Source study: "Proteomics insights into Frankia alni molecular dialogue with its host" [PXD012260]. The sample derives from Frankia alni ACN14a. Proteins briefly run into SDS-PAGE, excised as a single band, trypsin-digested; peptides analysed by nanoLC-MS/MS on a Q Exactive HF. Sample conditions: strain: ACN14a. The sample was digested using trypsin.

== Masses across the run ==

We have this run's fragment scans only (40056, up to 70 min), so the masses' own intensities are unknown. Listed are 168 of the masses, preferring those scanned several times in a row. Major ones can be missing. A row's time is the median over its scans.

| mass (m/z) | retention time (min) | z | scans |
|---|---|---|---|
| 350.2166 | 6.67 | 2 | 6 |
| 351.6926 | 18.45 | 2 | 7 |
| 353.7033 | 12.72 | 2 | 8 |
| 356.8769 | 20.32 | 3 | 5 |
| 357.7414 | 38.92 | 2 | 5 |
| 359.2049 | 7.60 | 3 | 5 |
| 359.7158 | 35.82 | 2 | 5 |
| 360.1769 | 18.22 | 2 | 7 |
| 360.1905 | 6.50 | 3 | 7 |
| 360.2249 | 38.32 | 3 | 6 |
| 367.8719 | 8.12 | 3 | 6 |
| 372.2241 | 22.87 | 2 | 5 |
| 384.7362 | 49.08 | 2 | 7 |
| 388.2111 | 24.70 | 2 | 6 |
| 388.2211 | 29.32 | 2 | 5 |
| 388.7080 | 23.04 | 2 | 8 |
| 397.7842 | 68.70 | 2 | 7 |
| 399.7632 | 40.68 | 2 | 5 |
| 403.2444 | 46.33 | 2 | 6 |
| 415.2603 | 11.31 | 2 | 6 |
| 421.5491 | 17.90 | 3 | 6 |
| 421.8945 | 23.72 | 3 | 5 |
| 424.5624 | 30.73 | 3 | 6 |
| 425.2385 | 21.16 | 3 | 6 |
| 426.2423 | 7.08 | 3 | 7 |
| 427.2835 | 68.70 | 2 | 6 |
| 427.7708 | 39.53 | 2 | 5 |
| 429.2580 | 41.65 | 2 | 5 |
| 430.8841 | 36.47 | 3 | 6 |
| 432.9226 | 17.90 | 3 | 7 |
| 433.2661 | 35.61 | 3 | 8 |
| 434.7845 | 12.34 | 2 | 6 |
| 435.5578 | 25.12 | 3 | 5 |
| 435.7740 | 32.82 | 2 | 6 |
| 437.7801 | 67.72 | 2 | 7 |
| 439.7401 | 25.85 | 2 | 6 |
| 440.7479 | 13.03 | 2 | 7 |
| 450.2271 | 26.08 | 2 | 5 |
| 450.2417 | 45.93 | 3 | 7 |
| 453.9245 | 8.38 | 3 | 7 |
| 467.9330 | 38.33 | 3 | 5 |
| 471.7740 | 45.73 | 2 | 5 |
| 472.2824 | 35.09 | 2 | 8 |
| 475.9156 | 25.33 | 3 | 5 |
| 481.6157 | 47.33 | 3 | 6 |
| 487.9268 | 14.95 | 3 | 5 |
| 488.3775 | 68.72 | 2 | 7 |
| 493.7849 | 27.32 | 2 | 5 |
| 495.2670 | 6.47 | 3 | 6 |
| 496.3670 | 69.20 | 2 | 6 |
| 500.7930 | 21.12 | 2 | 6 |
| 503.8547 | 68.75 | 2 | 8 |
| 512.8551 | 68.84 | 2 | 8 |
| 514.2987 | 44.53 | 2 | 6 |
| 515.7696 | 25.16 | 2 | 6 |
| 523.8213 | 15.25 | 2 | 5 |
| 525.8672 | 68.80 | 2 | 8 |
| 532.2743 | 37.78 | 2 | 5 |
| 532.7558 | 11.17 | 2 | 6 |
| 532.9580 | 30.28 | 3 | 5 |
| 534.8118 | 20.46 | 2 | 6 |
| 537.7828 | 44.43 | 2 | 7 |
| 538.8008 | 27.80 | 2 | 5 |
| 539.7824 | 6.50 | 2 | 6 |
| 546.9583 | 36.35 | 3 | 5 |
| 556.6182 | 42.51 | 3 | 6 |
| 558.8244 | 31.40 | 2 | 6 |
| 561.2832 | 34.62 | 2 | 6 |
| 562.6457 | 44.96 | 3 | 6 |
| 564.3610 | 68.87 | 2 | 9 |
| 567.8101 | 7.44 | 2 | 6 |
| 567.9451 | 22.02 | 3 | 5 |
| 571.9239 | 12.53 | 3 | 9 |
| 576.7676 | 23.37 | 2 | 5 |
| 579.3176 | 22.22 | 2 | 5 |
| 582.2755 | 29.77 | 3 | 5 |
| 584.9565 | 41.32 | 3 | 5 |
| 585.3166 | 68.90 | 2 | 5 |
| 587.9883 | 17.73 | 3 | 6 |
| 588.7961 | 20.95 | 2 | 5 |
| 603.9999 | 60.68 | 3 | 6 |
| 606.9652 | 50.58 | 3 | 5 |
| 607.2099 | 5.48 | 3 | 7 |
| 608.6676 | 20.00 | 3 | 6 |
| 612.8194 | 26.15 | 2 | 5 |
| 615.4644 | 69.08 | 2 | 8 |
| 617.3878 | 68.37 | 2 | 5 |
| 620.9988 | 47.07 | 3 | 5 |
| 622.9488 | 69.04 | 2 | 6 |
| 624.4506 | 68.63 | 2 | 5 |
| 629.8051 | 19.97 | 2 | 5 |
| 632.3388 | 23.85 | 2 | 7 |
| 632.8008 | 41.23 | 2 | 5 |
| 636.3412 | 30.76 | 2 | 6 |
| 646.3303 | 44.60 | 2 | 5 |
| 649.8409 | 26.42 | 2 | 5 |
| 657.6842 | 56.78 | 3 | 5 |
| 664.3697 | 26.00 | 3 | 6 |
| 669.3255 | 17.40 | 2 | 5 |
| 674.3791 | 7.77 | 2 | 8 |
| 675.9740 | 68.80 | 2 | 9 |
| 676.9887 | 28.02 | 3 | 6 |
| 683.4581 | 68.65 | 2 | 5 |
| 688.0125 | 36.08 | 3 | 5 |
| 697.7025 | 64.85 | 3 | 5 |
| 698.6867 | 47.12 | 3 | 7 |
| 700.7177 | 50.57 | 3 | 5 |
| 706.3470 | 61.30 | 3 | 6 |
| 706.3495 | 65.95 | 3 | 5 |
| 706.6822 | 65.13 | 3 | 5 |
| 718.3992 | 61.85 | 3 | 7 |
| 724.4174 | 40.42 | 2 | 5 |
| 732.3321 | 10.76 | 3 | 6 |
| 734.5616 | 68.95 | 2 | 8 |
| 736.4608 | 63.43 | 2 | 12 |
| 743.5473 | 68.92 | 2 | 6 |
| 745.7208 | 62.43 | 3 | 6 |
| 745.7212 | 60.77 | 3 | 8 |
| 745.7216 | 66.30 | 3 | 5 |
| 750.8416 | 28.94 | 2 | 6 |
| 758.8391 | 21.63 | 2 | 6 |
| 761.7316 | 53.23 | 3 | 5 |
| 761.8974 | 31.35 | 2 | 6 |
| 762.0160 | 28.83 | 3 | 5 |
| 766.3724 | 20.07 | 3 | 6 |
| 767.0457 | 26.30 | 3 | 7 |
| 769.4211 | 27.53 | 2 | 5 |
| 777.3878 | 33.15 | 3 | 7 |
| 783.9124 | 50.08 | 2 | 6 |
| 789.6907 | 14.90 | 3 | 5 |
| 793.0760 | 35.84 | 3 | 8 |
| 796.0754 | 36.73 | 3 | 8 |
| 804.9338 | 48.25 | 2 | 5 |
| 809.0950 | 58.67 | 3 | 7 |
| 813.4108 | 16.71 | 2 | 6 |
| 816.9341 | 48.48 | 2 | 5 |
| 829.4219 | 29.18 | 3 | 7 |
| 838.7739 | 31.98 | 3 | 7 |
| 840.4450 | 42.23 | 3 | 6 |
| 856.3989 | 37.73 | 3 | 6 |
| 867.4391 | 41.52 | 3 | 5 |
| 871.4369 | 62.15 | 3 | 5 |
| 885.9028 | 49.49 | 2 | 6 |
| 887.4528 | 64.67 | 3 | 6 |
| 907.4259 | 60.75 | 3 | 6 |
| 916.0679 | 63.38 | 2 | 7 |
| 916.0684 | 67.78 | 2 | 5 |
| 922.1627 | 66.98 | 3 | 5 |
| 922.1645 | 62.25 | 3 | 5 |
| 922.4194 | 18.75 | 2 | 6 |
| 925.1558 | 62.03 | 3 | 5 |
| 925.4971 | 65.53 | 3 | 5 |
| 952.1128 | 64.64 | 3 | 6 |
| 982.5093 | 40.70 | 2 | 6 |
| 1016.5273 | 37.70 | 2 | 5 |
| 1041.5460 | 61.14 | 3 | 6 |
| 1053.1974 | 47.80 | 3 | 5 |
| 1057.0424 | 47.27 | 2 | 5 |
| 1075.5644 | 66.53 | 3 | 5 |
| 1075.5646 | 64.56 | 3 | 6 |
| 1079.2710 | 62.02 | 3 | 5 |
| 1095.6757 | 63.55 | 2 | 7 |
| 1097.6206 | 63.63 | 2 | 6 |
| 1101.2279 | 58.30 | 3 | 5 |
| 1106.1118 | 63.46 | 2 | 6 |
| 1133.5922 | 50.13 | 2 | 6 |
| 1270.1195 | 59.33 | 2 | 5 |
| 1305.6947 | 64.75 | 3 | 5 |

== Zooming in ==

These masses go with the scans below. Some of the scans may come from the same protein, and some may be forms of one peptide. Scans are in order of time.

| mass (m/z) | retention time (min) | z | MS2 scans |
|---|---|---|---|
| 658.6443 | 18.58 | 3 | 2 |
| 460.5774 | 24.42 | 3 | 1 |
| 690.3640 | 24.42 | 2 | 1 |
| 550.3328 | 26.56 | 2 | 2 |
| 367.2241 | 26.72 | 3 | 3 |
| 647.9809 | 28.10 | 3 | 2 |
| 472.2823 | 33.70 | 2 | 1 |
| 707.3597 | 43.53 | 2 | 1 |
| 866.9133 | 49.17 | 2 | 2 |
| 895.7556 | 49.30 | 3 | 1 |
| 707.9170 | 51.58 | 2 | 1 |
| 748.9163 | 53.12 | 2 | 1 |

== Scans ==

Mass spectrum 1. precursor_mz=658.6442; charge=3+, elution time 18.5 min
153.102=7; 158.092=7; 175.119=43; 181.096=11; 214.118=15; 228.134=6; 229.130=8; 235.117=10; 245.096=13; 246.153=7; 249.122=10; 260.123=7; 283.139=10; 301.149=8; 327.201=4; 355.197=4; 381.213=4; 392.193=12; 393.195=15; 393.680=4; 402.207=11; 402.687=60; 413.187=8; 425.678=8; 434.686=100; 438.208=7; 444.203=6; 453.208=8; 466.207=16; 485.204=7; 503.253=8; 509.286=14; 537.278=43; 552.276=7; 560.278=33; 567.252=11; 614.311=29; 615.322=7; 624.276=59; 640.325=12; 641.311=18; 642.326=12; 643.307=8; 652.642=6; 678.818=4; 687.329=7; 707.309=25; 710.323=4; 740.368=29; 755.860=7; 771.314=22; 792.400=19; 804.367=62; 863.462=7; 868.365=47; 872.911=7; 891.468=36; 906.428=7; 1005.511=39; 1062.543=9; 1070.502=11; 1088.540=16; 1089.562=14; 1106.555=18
First choice: VNSVHPTGVNTPM[Oxidation]GTGSM[Oxidation]R
Estimated confidence: very high
Could also be: n/a
From: Carveol dehydrogenase ((+)-trans-carveol dehydrogenase) (CDH), NAD(P)-binding domain (FRAAL3338, Q0RKH6)
Ions assigned:
158.092	y1-NH3
175.119	y1
214.118	b2
235.117	internal HP
245.096	internal PM[Oxidation]
283.139	b3-H2O
301.149	b3
355.197	internal PTGV
402.207	y4-CH4SO
402.687	y8-CH4SO^2+
425.678	y8-H2O^2+
434.686	y8^2+
438.208	internal NSVH
466.207	y4
503.253	y5-CH4SO
509.286	a5
537.278	b5
560.278	y6-CH4SO
567.252	y5
624.276	y6
652.642	precursor-H2O^3+
707.309	y7-CH4SO
710.323	y14-H2O^2+
771.314	y7
792.400	b8
804.367	y8-CH4SO
868.365	y8
891.468	b9
1005.511	b10
1088.540	b11-H2O
1106.555	b11

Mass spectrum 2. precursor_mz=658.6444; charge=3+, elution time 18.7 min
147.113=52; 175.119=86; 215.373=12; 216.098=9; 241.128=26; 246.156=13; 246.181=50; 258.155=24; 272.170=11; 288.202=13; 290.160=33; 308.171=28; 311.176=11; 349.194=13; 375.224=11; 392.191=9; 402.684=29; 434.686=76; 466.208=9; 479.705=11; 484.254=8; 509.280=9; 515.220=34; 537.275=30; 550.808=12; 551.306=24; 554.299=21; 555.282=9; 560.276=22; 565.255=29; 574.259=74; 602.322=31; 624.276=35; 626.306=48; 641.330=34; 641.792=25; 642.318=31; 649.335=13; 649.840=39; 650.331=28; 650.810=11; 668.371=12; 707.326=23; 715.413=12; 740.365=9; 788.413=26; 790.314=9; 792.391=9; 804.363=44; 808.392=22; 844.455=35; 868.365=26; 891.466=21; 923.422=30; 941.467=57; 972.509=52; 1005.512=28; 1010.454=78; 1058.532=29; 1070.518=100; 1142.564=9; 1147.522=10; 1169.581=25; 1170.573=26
The same precursor as scan 1 and at about the same time. Shared peaks include scan 1's b5, b9, b10, y1, y4, y6, y8 and y8^2+.
First choice: VNSVHPTGVNTPM[Oxidation]GTGSM[Oxidation]R
Estimated confidence: high
Could also be: n/a
From: Carveol dehydrogenase ((+)-trans-carveol dehydrogenase) (CDH), NAD(P)-binding domain (FRAAL3338, Q0RKH6)
Ions assigned:
175.119	y1
402.684	y8-CH4SO^2+
434.686	y8^2+
466.208	y4
509.280	a5
537.275	b5
560.276	y6-CH4SO
624.276	y6
804.363	y8-CH4SO
868.365	y8
891.466	b9
1005.512	b10
Probable co-eluting peptide: TRPEAIGTDEVK, charge 2, m/z 658.35; its peaks: y1 147.113, y2 246.181, b2 258.155, y3 375.224, b4 484.254, b6 668.371, b9 941.467, y10 1058.532, b11 1169.581

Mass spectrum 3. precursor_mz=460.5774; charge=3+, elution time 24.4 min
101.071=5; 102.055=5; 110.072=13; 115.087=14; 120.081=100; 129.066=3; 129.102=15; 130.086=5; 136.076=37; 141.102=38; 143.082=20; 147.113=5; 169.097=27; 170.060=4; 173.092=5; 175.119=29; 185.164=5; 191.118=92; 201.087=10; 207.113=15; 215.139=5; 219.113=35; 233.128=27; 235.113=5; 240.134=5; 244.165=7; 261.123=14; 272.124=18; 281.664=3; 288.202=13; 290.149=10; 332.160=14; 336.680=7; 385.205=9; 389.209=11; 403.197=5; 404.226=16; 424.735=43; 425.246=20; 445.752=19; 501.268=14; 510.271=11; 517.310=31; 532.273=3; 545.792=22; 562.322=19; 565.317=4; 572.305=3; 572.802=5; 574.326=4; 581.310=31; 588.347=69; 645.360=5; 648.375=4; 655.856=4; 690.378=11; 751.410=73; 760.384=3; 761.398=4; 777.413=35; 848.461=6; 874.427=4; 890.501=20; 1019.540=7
First choice: AFAAELSQHHIR
Estimated confidence: very high
Could also be: n/a
From: Carveol dehydrogenase ((+)-trans-carveol dehydrogenase) (CDH), NAD(P)-binding domain (FRAAL3338, Q0RKH6)
Ions assigned:
101.071	Imm-Q
102.055	Imm-E
110.072	Imm-H
115.087	internal AA-CO
120.081	Imm-F
143.082	internal AA
173.092	internal AE-CO
175.119	y1
191.118	a2
201.087	internal AE
219.113	b2
272.124	internal AAE
281.664	y4^2+
288.202	y2
290.149	b3
389.209	y6^2+
445.752	y7^2+
501.268	y8-H2O^2+
510.271	y8^2+
545.792	y9^2+
562.322	y4
572.305	y10-H2O^2+
572.802	y10-NH3^2+
581.310	y10^2+
690.378	y5
760.384	y6-NH3
777.413	y6
890.501	y7
1019.540	y8

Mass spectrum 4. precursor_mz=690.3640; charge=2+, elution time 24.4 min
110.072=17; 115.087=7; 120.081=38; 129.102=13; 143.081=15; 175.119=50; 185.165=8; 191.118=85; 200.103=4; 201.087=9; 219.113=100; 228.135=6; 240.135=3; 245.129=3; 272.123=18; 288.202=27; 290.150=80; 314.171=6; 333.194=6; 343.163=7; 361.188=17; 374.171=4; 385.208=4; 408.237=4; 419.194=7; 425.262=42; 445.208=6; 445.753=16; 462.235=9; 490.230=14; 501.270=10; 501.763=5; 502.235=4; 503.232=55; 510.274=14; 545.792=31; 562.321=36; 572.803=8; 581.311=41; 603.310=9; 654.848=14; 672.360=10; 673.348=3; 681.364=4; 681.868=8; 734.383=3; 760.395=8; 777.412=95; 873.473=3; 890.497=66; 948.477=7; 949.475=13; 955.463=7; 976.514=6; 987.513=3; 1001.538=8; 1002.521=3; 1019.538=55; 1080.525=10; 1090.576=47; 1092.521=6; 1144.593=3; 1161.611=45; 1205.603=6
The same neutral mass as scan 3, at another charge and at about the same time. The peaks in common include that scan's y4, y6, y7, y7^2+, y8, y8^2+, y9^2+ and y10^2+.
First choice: AFAAELSQHHIR
Estimated confidence: very high
Could also be: n/a
From: Carveol dehydrogenase ((+)-trans-carveol dehydrogenase) (CDH), NAD(P)-binding domain (FRAAL3338, Q0RKH6)
Ions assigned:
110.072	Imm-H
115.087	internal AA-CO
120.081	Imm-F
143.081	internal AA
175.119	y1
191.118	a2
201.087	internal AE
219.113	b2
272.123	internal AAE
288.202	y2
290.150	b3
314.171	internal AEL
333.194	a4
361.188	b4
385.208	internal AAEL
408.237	y3-NH3
419.194	internal FAAE
425.262	y3
445.753	y7^2+
462.235	a5
490.230	b5
501.270	y8-H2O^2+
501.763	y8-NH3^2+
510.274	y8^2+
545.792	y9^2+
562.321	y4
572.803	y10-NH3^2+
581.311	y10^2+
603.310	b6
654.848	y11^2+
673.348	y5-NH3
681.364	precursor-H2O^2+
777.412	y6
873.473	y7-NH3
890.497	y7
955.463	b9
1002.521	y8-NH3
1019.538	y8
1090.576	y9
1092.521	b10
1144.593	y10-NH3
1161.611	y10
1205.603	b11

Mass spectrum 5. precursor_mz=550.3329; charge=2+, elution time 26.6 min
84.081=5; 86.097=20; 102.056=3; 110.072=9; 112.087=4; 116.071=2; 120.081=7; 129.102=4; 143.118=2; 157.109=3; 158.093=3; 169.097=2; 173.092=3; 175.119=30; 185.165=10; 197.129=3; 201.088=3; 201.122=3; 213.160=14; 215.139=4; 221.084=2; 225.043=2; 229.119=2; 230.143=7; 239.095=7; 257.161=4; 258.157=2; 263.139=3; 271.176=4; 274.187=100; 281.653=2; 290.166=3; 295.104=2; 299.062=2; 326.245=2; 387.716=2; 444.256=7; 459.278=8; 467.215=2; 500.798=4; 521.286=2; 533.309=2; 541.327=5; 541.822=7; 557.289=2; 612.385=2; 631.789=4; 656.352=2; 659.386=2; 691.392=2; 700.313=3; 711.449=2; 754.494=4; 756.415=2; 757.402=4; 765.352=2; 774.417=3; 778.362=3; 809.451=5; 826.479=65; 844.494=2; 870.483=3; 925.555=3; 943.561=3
First choice: RVVSGIVDVR
Estimated confidence: high
Could also be: VLITVDGARR [very low]
From: Carveol dehydrogenase ((+)-trans-carveol dehydrogenase) (CDH), NAD(P)-binding domain (FRAAL3338, Q0RKH6)
Ions assigned (first sequence):
86.097	Imm-L/I
112.087	Imm-R-NH3
157.109	y1-H2O
158.093	y1-NH3
175.119	y1
185.165	internal IV-CO
213.160	internal IV
257.161	y2-NH3
274.187	y2
541.327	precursor-H2O^2+
541.822	precursor-NH3^2+
612.385	b6
711.449	b7
809.451	b8-NH3
826.479	b8
844.494	y8
925.555	b9
943.561	y9

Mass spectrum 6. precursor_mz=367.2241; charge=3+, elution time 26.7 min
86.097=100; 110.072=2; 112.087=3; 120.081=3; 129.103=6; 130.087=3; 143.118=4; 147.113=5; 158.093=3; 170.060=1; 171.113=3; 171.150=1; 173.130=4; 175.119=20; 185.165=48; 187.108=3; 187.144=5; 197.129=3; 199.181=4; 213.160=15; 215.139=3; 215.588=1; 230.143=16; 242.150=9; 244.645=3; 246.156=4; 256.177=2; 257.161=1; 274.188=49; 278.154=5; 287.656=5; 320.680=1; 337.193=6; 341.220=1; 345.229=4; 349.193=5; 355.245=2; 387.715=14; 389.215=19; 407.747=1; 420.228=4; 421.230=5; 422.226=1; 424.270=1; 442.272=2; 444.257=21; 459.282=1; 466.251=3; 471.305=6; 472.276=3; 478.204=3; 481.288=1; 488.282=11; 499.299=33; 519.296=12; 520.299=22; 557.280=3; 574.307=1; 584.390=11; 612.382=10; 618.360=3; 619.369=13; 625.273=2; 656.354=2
Same neutral mass as scan 5, in a different charge state and at about the same time. The peaks in common include that scan's b6, y1 and y2.
First choice: RVVSGIVDVR
Estimated confidence: very high
Could also be: n/a
From: Carveol dehydrogenase ((+)-trans-carveol dehydrogenase) (CDH), NAD(P)-binding domain (FRAAL3338, Q0RKH6)
Ions assigned:
86.097	Imm-L/I
112.087	Imm-R-NH3
143.118	internal GI-CO
158.093	y1-NH3
171.113	internal GI
175.119	y1
185.165	internal IV-CO
187.108	internal VS
213.160	internal IV
244.645	y4^2+
256.177	b2
257.161	y2-NH3
274.188	y2
355.245	b3
389.215	y3
424.270	b4-H2O
442.272	b4
471.305	a5
481.288	b5-H2O
488.282	y4
499.299	b5
584.390	a6
612.382	b6

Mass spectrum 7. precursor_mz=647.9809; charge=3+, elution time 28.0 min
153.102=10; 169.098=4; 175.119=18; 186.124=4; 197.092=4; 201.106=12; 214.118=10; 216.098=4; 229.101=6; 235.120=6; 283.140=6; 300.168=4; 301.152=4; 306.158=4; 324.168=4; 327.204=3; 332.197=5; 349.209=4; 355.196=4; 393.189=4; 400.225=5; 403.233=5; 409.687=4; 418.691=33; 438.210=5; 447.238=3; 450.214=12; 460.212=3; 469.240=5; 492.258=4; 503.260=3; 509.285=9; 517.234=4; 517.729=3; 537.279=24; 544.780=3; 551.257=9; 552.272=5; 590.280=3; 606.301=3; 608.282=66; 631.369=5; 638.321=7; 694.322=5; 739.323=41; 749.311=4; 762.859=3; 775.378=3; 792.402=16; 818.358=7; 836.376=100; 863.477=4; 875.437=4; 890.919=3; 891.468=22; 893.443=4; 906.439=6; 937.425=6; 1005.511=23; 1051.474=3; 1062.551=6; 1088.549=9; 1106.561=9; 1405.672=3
Relative to scan 1, this peptide measures about 31.99 Da lighter. Recurring here: that scan's b2, b3, b5, b8, b9, b10, b11 and y1. Moved by the same mass, divided by the ion's charge: that scan's y7 to 739.323, y8 to 836.376, y8^2+ to 418.691.
First choice: VNSVHPTGVNTPMGTGSMR
Estimated confidence: very high
Could also be: n/a
From: Carveol dehydrogenase ((+)-trans-carveol dehydrogenase) (CDH), NAD(P)-binding domain (FRAAL3338, Q0RKH6)
Ions assigned:
175.119	y1
186.124	a2
197.092	b2-NH3
201.106	internal PM-CO
214.118	b2
216.098	internal NT
229.101	internal PM
235.120	internal HP
283.140	b3-H2O
301.152	b3
306.158	y2
324.168	internal SVH
355.196	internal PTGV
393.189	y3
409.687	y8-H2O^2+
418.691	y8^2+
438.210	internal NSVH
450.214	y4
460.212	y9-H2O^2+
469.240	internal PTGVN
503.260	b10^2+
509.285	a5
517.234	y10-H2O^2+
517.729	y10-NH3^2+
537.279	b5
544.780	b11-H2O^2+
551.257	y5
608.282	y6
694.322	y14-H2O^2+
739.323	y7
762.859	y15-H2O^2+
775.378	b16^2+
792.402	b8
818.358	y8-H2O
836.376	y8
863.477	a9
891.468	b9
937.425	y9
1005.511	b10
1051.474	y10
1088.549	b11-H2O
1106.561	b11

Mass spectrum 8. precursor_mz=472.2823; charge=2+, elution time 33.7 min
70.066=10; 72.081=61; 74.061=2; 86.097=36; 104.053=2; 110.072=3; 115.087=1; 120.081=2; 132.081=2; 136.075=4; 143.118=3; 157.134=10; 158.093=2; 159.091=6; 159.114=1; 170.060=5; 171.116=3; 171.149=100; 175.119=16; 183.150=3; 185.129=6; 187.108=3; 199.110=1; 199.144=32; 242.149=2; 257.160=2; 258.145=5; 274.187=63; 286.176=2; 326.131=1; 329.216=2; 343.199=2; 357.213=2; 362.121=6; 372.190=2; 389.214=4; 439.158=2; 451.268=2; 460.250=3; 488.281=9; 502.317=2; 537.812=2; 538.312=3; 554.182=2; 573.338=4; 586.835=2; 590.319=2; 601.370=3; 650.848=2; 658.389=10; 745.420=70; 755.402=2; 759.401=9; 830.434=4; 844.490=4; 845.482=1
Compared with scan 6, the neutral mass is about 156.10 Da lighter. The peaks in common include that scan's y1, y2, y3 and y4. Shifted by that mass: scan 6's b3 to 199.144 (b2 here), b4 to 286.176 (b3 here), b5 to 343.199 (b4 here).
First choice: VVSGIVDVR
Estimated confidence: very high
Could also be: n/a
From: Carveol dehydrogenase ((+)-trans-carveol dehydrogenase) (CDH), NAD(P)-binding domain (FRAAL3338, Q0RKH6)
Ions assigned:
72.081	Imm-V
86.097	Imm-L/I
158.093	y1-NH3
159.114	internal VS-CO
171.149	a2
175.119	y1
187.108	internal VS
199.144	b2
257.160	y2-NH3
258.145	internal SGI
274.187	y2
286.176	b3
343.199	b4
357.213	internal VSGI
372.190	y3-NH3
389.214	y3
488.281	y4
601.370	y5
658.389	y6
745.420	y7
844.490	y8
Probable co-eluting peptide: IAGELGLDR, charge 2, m/z 472.26; its peaks: b2 185.129, b3 242.149, y4 460.250, y5 573.338, y7 759.401, y8 830.434

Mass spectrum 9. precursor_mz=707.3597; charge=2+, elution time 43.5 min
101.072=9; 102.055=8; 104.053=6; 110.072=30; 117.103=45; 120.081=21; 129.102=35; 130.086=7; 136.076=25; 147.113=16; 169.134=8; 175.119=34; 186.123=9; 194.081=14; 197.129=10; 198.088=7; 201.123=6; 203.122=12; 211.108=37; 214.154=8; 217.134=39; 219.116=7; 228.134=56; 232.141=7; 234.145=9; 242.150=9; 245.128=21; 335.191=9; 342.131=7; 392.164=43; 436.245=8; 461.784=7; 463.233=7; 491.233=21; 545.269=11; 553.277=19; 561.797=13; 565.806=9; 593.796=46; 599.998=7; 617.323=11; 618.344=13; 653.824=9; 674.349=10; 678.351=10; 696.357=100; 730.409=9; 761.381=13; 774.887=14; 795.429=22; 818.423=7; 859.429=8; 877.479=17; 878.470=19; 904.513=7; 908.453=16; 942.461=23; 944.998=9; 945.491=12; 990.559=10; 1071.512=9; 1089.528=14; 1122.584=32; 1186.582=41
First choice: VQPFM[Oxidation]VPYTTSK
Estimated confidence: very high
Could also be: n/a
From: Carveol dehydrogenase ((+)-trans-carveol dehydrogenase) (CDH), NAD(P)-binding domain (FRAAL3338, Q0RKH6)
Ions assigned:
101.072	Imm-Q
104.053	Imm-M
120.081	Imm-F
129.102	y1-H2O
130.086	y1-NH3
136.076	Imm-Y
147.113	y1
169.134	internal VP-CO
197.129	internal VP
211.108	b2-NH3
217.134	internal PF-CO
228.134	b2
234.145	y2
245.128	internal PF
335.191	y3
392.164	internal PFM[Oxidation]
436.245	y4
491.233	internal PFM[Oxidation]V
545.269	y9^2+
561.797	y10-CH4SO^2+
593.796	y10^2+
678.351	y6-H2O
696.357	y6
795.429	y7
942.461	y8
1071.512	y9-H2O
1089.528	y9
1122.584	y10-CH4SO
1186.582	y10

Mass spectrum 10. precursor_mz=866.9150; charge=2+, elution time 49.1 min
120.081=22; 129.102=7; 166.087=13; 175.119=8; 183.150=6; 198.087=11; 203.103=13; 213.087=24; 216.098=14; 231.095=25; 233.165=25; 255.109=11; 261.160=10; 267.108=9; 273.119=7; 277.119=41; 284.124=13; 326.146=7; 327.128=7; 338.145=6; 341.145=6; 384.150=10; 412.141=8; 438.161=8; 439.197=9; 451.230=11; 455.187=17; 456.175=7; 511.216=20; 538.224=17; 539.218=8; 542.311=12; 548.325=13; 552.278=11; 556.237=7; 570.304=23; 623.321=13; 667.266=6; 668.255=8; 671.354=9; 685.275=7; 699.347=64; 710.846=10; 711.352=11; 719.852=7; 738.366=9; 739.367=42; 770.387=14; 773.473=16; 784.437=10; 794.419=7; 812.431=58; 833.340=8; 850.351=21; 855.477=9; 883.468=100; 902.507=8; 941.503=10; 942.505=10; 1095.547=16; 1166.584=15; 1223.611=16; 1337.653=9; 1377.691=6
First choice: FITAHEIAPDAGNTEF
Estimated confidence: very high
Could also be: n/a
From: Carveol dehydrogenase ((+)-trans-carveol dehydrogenase) (CDH), NAD(P)-binding domain (FRAAL3338, Q0RKH6)
Ions assigned:
120.081	Imm-F
166.087	y1
198.087	internal NT-H2O
213.087	internal PD
216.098	internal NT
233.165	a2
255.109	internal GNT-H2O
261.160	b2
267.108	internal HE
273.119	internal GNT
277.119	y2-H2O
284.124	internal APD
338.145	internal AHE
341.145	internal PDAG
439.197	internal TAHE
451.230	internal AHEI
455.187	internal PDAGN
542.311	a5
556.237	internal PDAGNT
570.304	b5
671.354	a6
699.347	b6
710.846	b14-H2O^2+
711.352	b14-H2O^2+ isotope
719.852	b14^2+
784.437	a7
794.419	b7-H2O
812.431	b7
833.340	y8-NH3
850.351	y8
855.477	a8
883.468	b8
1095.547	b10
1166.584	b11
1223.611	b12
1337.653	b13

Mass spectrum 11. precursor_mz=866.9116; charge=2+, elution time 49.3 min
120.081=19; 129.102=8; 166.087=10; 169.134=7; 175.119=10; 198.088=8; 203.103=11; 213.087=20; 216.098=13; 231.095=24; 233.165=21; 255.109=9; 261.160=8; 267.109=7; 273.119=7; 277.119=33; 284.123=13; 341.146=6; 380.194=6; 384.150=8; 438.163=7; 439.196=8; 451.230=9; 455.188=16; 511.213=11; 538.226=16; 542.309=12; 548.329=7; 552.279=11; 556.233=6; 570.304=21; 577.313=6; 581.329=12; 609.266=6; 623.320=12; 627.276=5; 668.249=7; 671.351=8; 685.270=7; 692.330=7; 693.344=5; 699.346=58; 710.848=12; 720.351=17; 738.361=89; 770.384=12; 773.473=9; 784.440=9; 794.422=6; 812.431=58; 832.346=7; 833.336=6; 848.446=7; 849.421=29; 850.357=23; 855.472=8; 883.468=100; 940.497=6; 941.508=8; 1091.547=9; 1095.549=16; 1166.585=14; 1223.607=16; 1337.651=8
Same precursor as scan 10 and at about the same time. Recurring here: scan 10's b7, b8, b10, b11, b12, b13, y1 and y8.
First choice: FITAHEIAPDAGNTEF
Estimated confidence: very high
Could also be: n/a
From: Carveol dehydrogenase ((+)-trans-carveol dehydrogenase) (CDH), NAD(P)-binding domain (FRAAL3338, Q0RKH6)
Ions assigned:
120.081	Imm-F
166.087	y1
198.088	internal NT-H2O
213.087	internal PD
216.098	internal NT
233.165	a2
255.109	internal GNT-H2O
261.160	b2
267.109	internal HE
273.119	internal GNT
277.119	y2-H2O
284.123	internal APD
341.146	internal PDAG
380.194	internal HEI
439.196	internal TAHE
451.230	internal AHEI
455.188	internal PDAGN
542.309	a5
556.233	internal PDAGNT
570.304	b5
671.351	a6
699.346	b6
710.848	b14-H2O^2+
784.440	a7
794.422	b7-H2O
812.431	b7
832.346	y8-H2O
833.336	y8-NH3
850.357	y8
855.472	a8
883.468	b8
1095.549	b10
1166.585	b11
1223.607	b12
1337.651	b13

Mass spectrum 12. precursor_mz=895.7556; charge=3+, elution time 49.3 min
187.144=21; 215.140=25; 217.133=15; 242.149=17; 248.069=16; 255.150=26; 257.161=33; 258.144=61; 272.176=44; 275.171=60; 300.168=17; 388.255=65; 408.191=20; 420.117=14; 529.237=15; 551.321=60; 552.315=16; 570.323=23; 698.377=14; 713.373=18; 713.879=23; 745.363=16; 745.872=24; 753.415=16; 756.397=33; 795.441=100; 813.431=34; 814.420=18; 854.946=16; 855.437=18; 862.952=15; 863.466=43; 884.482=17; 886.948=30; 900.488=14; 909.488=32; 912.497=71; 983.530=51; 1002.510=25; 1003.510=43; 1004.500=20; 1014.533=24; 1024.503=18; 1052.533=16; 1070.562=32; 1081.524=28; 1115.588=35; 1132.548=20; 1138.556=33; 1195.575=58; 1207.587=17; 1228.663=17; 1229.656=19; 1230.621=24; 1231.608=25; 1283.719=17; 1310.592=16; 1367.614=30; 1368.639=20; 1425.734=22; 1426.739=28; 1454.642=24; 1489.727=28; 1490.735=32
First choice: none found
Seems to contain ions of: KVGVGEWGVASC[Carbamidomethyl]SGDGGGDNPFYIQK, charge 3, m/z 895.42; its peaks: y2 275.171, y3 388.255, y4 551.321, b6 570.323, y6 795.441, y7 909.488, b9 912.497, b10 983.530, y8 1024.503, b11 1070.562, y9 1081.524, y10 1138.556, y11 1195.575, y12 1310.592, y13 1367.614

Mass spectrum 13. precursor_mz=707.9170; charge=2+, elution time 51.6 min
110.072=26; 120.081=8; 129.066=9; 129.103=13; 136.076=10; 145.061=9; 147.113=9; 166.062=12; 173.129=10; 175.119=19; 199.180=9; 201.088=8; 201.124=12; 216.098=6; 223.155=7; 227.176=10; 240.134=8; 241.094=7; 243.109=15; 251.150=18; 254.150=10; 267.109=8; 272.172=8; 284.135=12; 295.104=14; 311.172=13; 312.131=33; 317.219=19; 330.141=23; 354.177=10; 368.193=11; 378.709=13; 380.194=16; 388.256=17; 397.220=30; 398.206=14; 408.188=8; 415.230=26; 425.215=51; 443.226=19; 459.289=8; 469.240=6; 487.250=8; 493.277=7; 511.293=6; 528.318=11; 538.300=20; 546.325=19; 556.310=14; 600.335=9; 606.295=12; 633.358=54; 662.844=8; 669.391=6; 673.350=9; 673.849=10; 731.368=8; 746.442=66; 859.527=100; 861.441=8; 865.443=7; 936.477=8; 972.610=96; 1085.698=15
First choice: AGGGSIIIISSAAGLK
Estimated confidence: very high
Could also be: n/a
From: Carveol dehydrogenase ((+)-trans-carveol dehydrogenase) (CDH), NAD(P)-binding domain (FRAAL3338, Q0RKH6)
Ions assigned:
129.066	b2
129.103	y1-H2O
145.061	internal GS
147.113	y1
173.129	internal SI-CO
199.180	internal II-CO
201.124	internal SI
227.176	internal II
243.109	b4
312.131	b5-H2O
317.219	y3
330.141	b5
388.256	y4
415.230	a6
425.215	b6-H2O
443.226	b6
459.289	y5
528.318	y6-H2O
538.300	b7-H2O
546.325	y6
556.310	b7
633.358	y7
669.391	b8
746.442	y8
859.527	y9
972.610	y10
1085.698	y11

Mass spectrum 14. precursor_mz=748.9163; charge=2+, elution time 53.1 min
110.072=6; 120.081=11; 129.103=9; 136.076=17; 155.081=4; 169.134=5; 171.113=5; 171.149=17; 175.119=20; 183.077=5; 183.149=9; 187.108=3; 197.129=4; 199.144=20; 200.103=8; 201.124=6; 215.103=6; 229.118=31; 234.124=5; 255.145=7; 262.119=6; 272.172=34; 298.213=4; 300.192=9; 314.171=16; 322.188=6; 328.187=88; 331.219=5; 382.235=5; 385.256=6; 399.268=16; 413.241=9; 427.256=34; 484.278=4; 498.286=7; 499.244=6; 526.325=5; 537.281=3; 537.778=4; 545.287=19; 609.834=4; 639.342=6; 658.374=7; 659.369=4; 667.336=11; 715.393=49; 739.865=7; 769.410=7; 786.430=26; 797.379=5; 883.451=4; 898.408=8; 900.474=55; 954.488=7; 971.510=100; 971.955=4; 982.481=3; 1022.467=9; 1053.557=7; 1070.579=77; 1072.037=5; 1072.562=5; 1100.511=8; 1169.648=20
First choice: LDVVVANAGIC[Carbamidomethyl]IPR
Estimated confidence: very high
Could also be: n/a
From: Carveol dehydrogenase ((+)-trans-carveol dehydrogenase) (CDH), NAD(P)-binding domain (FRAAL3338, Q0RKH6)
Ions assigned:
171.113	internal VA
171.149	internal VV-CO
175.119	y1
187.108	internal DV-CO
199.144	internal VV
201.124	a2
215.103	internal DV
229.118	b2
255.145	y2-NH3
272.172	y2
298.213	internal VVV
300.192	a3
314.171	internal DVV
328.187	b3
385.256	y3
413.241	internal DVVV
427.256	b4
526.325	b5
545.287	y4
658.374	y5
715.393	y6
769.410	y7-NH3
786.430	y7
883.451	y8-NH3
900.474	y8
954.488	y9-NH3
971.510	y9
1053.557	y10-NH3
1070.579	y10
1169.648	y11

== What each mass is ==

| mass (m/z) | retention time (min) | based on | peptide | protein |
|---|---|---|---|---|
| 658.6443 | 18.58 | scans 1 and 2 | VNSVHPTGVNTPM[Oxidation]GTGSM[Oxidation]R | Carveol dehydrogenase ((+)-trans-carveol dehydrogenase) (CDH), NAD(P)-binding domain (Q0RKH6) |
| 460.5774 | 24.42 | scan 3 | AFAAELSQHHIR | Carveol dehydrogenase ((+)-trans-carveol dehydrogenase) (CDH), NAD(P)-binding domain (Q0RKH6) |
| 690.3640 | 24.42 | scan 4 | AFAAELSQHHIR | Carveol dehydrogenase ((+)-trans-carveol dehydrogenase) (CDH), NAD(P)-binding domain (Q0RKH6) |
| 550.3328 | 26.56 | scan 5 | RVVSGIVDVR | Carveol dehydrogenase ((+)-trans-carveol dehydrogenase) (CDH), NAD(P)-binding domain (Q0RKH6) |
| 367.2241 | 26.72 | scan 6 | RVVSGIVDVR | Carveol dehydrogenase ((+)-trans-carveol dehydrogenase) (CDH), NAD(P)-binding domain (Q0RKH6) |
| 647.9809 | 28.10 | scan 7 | VNSVHPTGVNTPMGTGSMR | Carveol dehydrogenase ((+)-trans-carveol dehydrogenase) (CDH), NAD(P)-binding domain (Q0RKH6) |
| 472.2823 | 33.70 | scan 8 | VVSGIVDVR | Carveol dehydrogenase ((+)-trans-carveol dehydrogenase) (CDH), NAD(P)-binding domain (Q0RKH6) |
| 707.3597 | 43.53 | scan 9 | VQPFM[Oxidation]VPYTTSK | Carveol dehydrogenase ((+)-trans-carveol dehydrogenase) (CDH), NAD(P)-binding domain (Q0RKH6) |
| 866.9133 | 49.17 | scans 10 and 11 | FITAHEIAPDAGNTEF | Carveol dehydrogenase ((+)-trans-carveol dehydrogenase) (CDH), NAD(P)-binding domain (Q0RKH6) |
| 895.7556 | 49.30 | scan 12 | unknown | - |
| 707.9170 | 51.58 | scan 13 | AGGGSIIIISSAAGLK | Carveol dehydrogenase ((+)-trans-carveol dehydrogenase) (CDH), NAD(P)-binding domain (Q0RKH6) |
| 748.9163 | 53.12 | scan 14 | LDVVVANAGIC[Carbamidomethyl]IPR | Carveol dehydrogenase ((+)-trans-carveol dehydrogenase) (CDH), NAD(P)-binding domain (Q0RKH6) |

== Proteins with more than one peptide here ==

- Scans 1, 2, 3, 4, 5, 6, 7, 8, 9, 10, 11, 13 and 14: 8 peptides of Carveol dehydrogenase ((+)-trans-carveol dehydrogenase) (CDH), NAD(P)-binding domain (FRAAL3338, Q0RKH6). These scans cover residues 58-67, 86-99, 134-161, 170-200 and 245-260 of its 260 residues.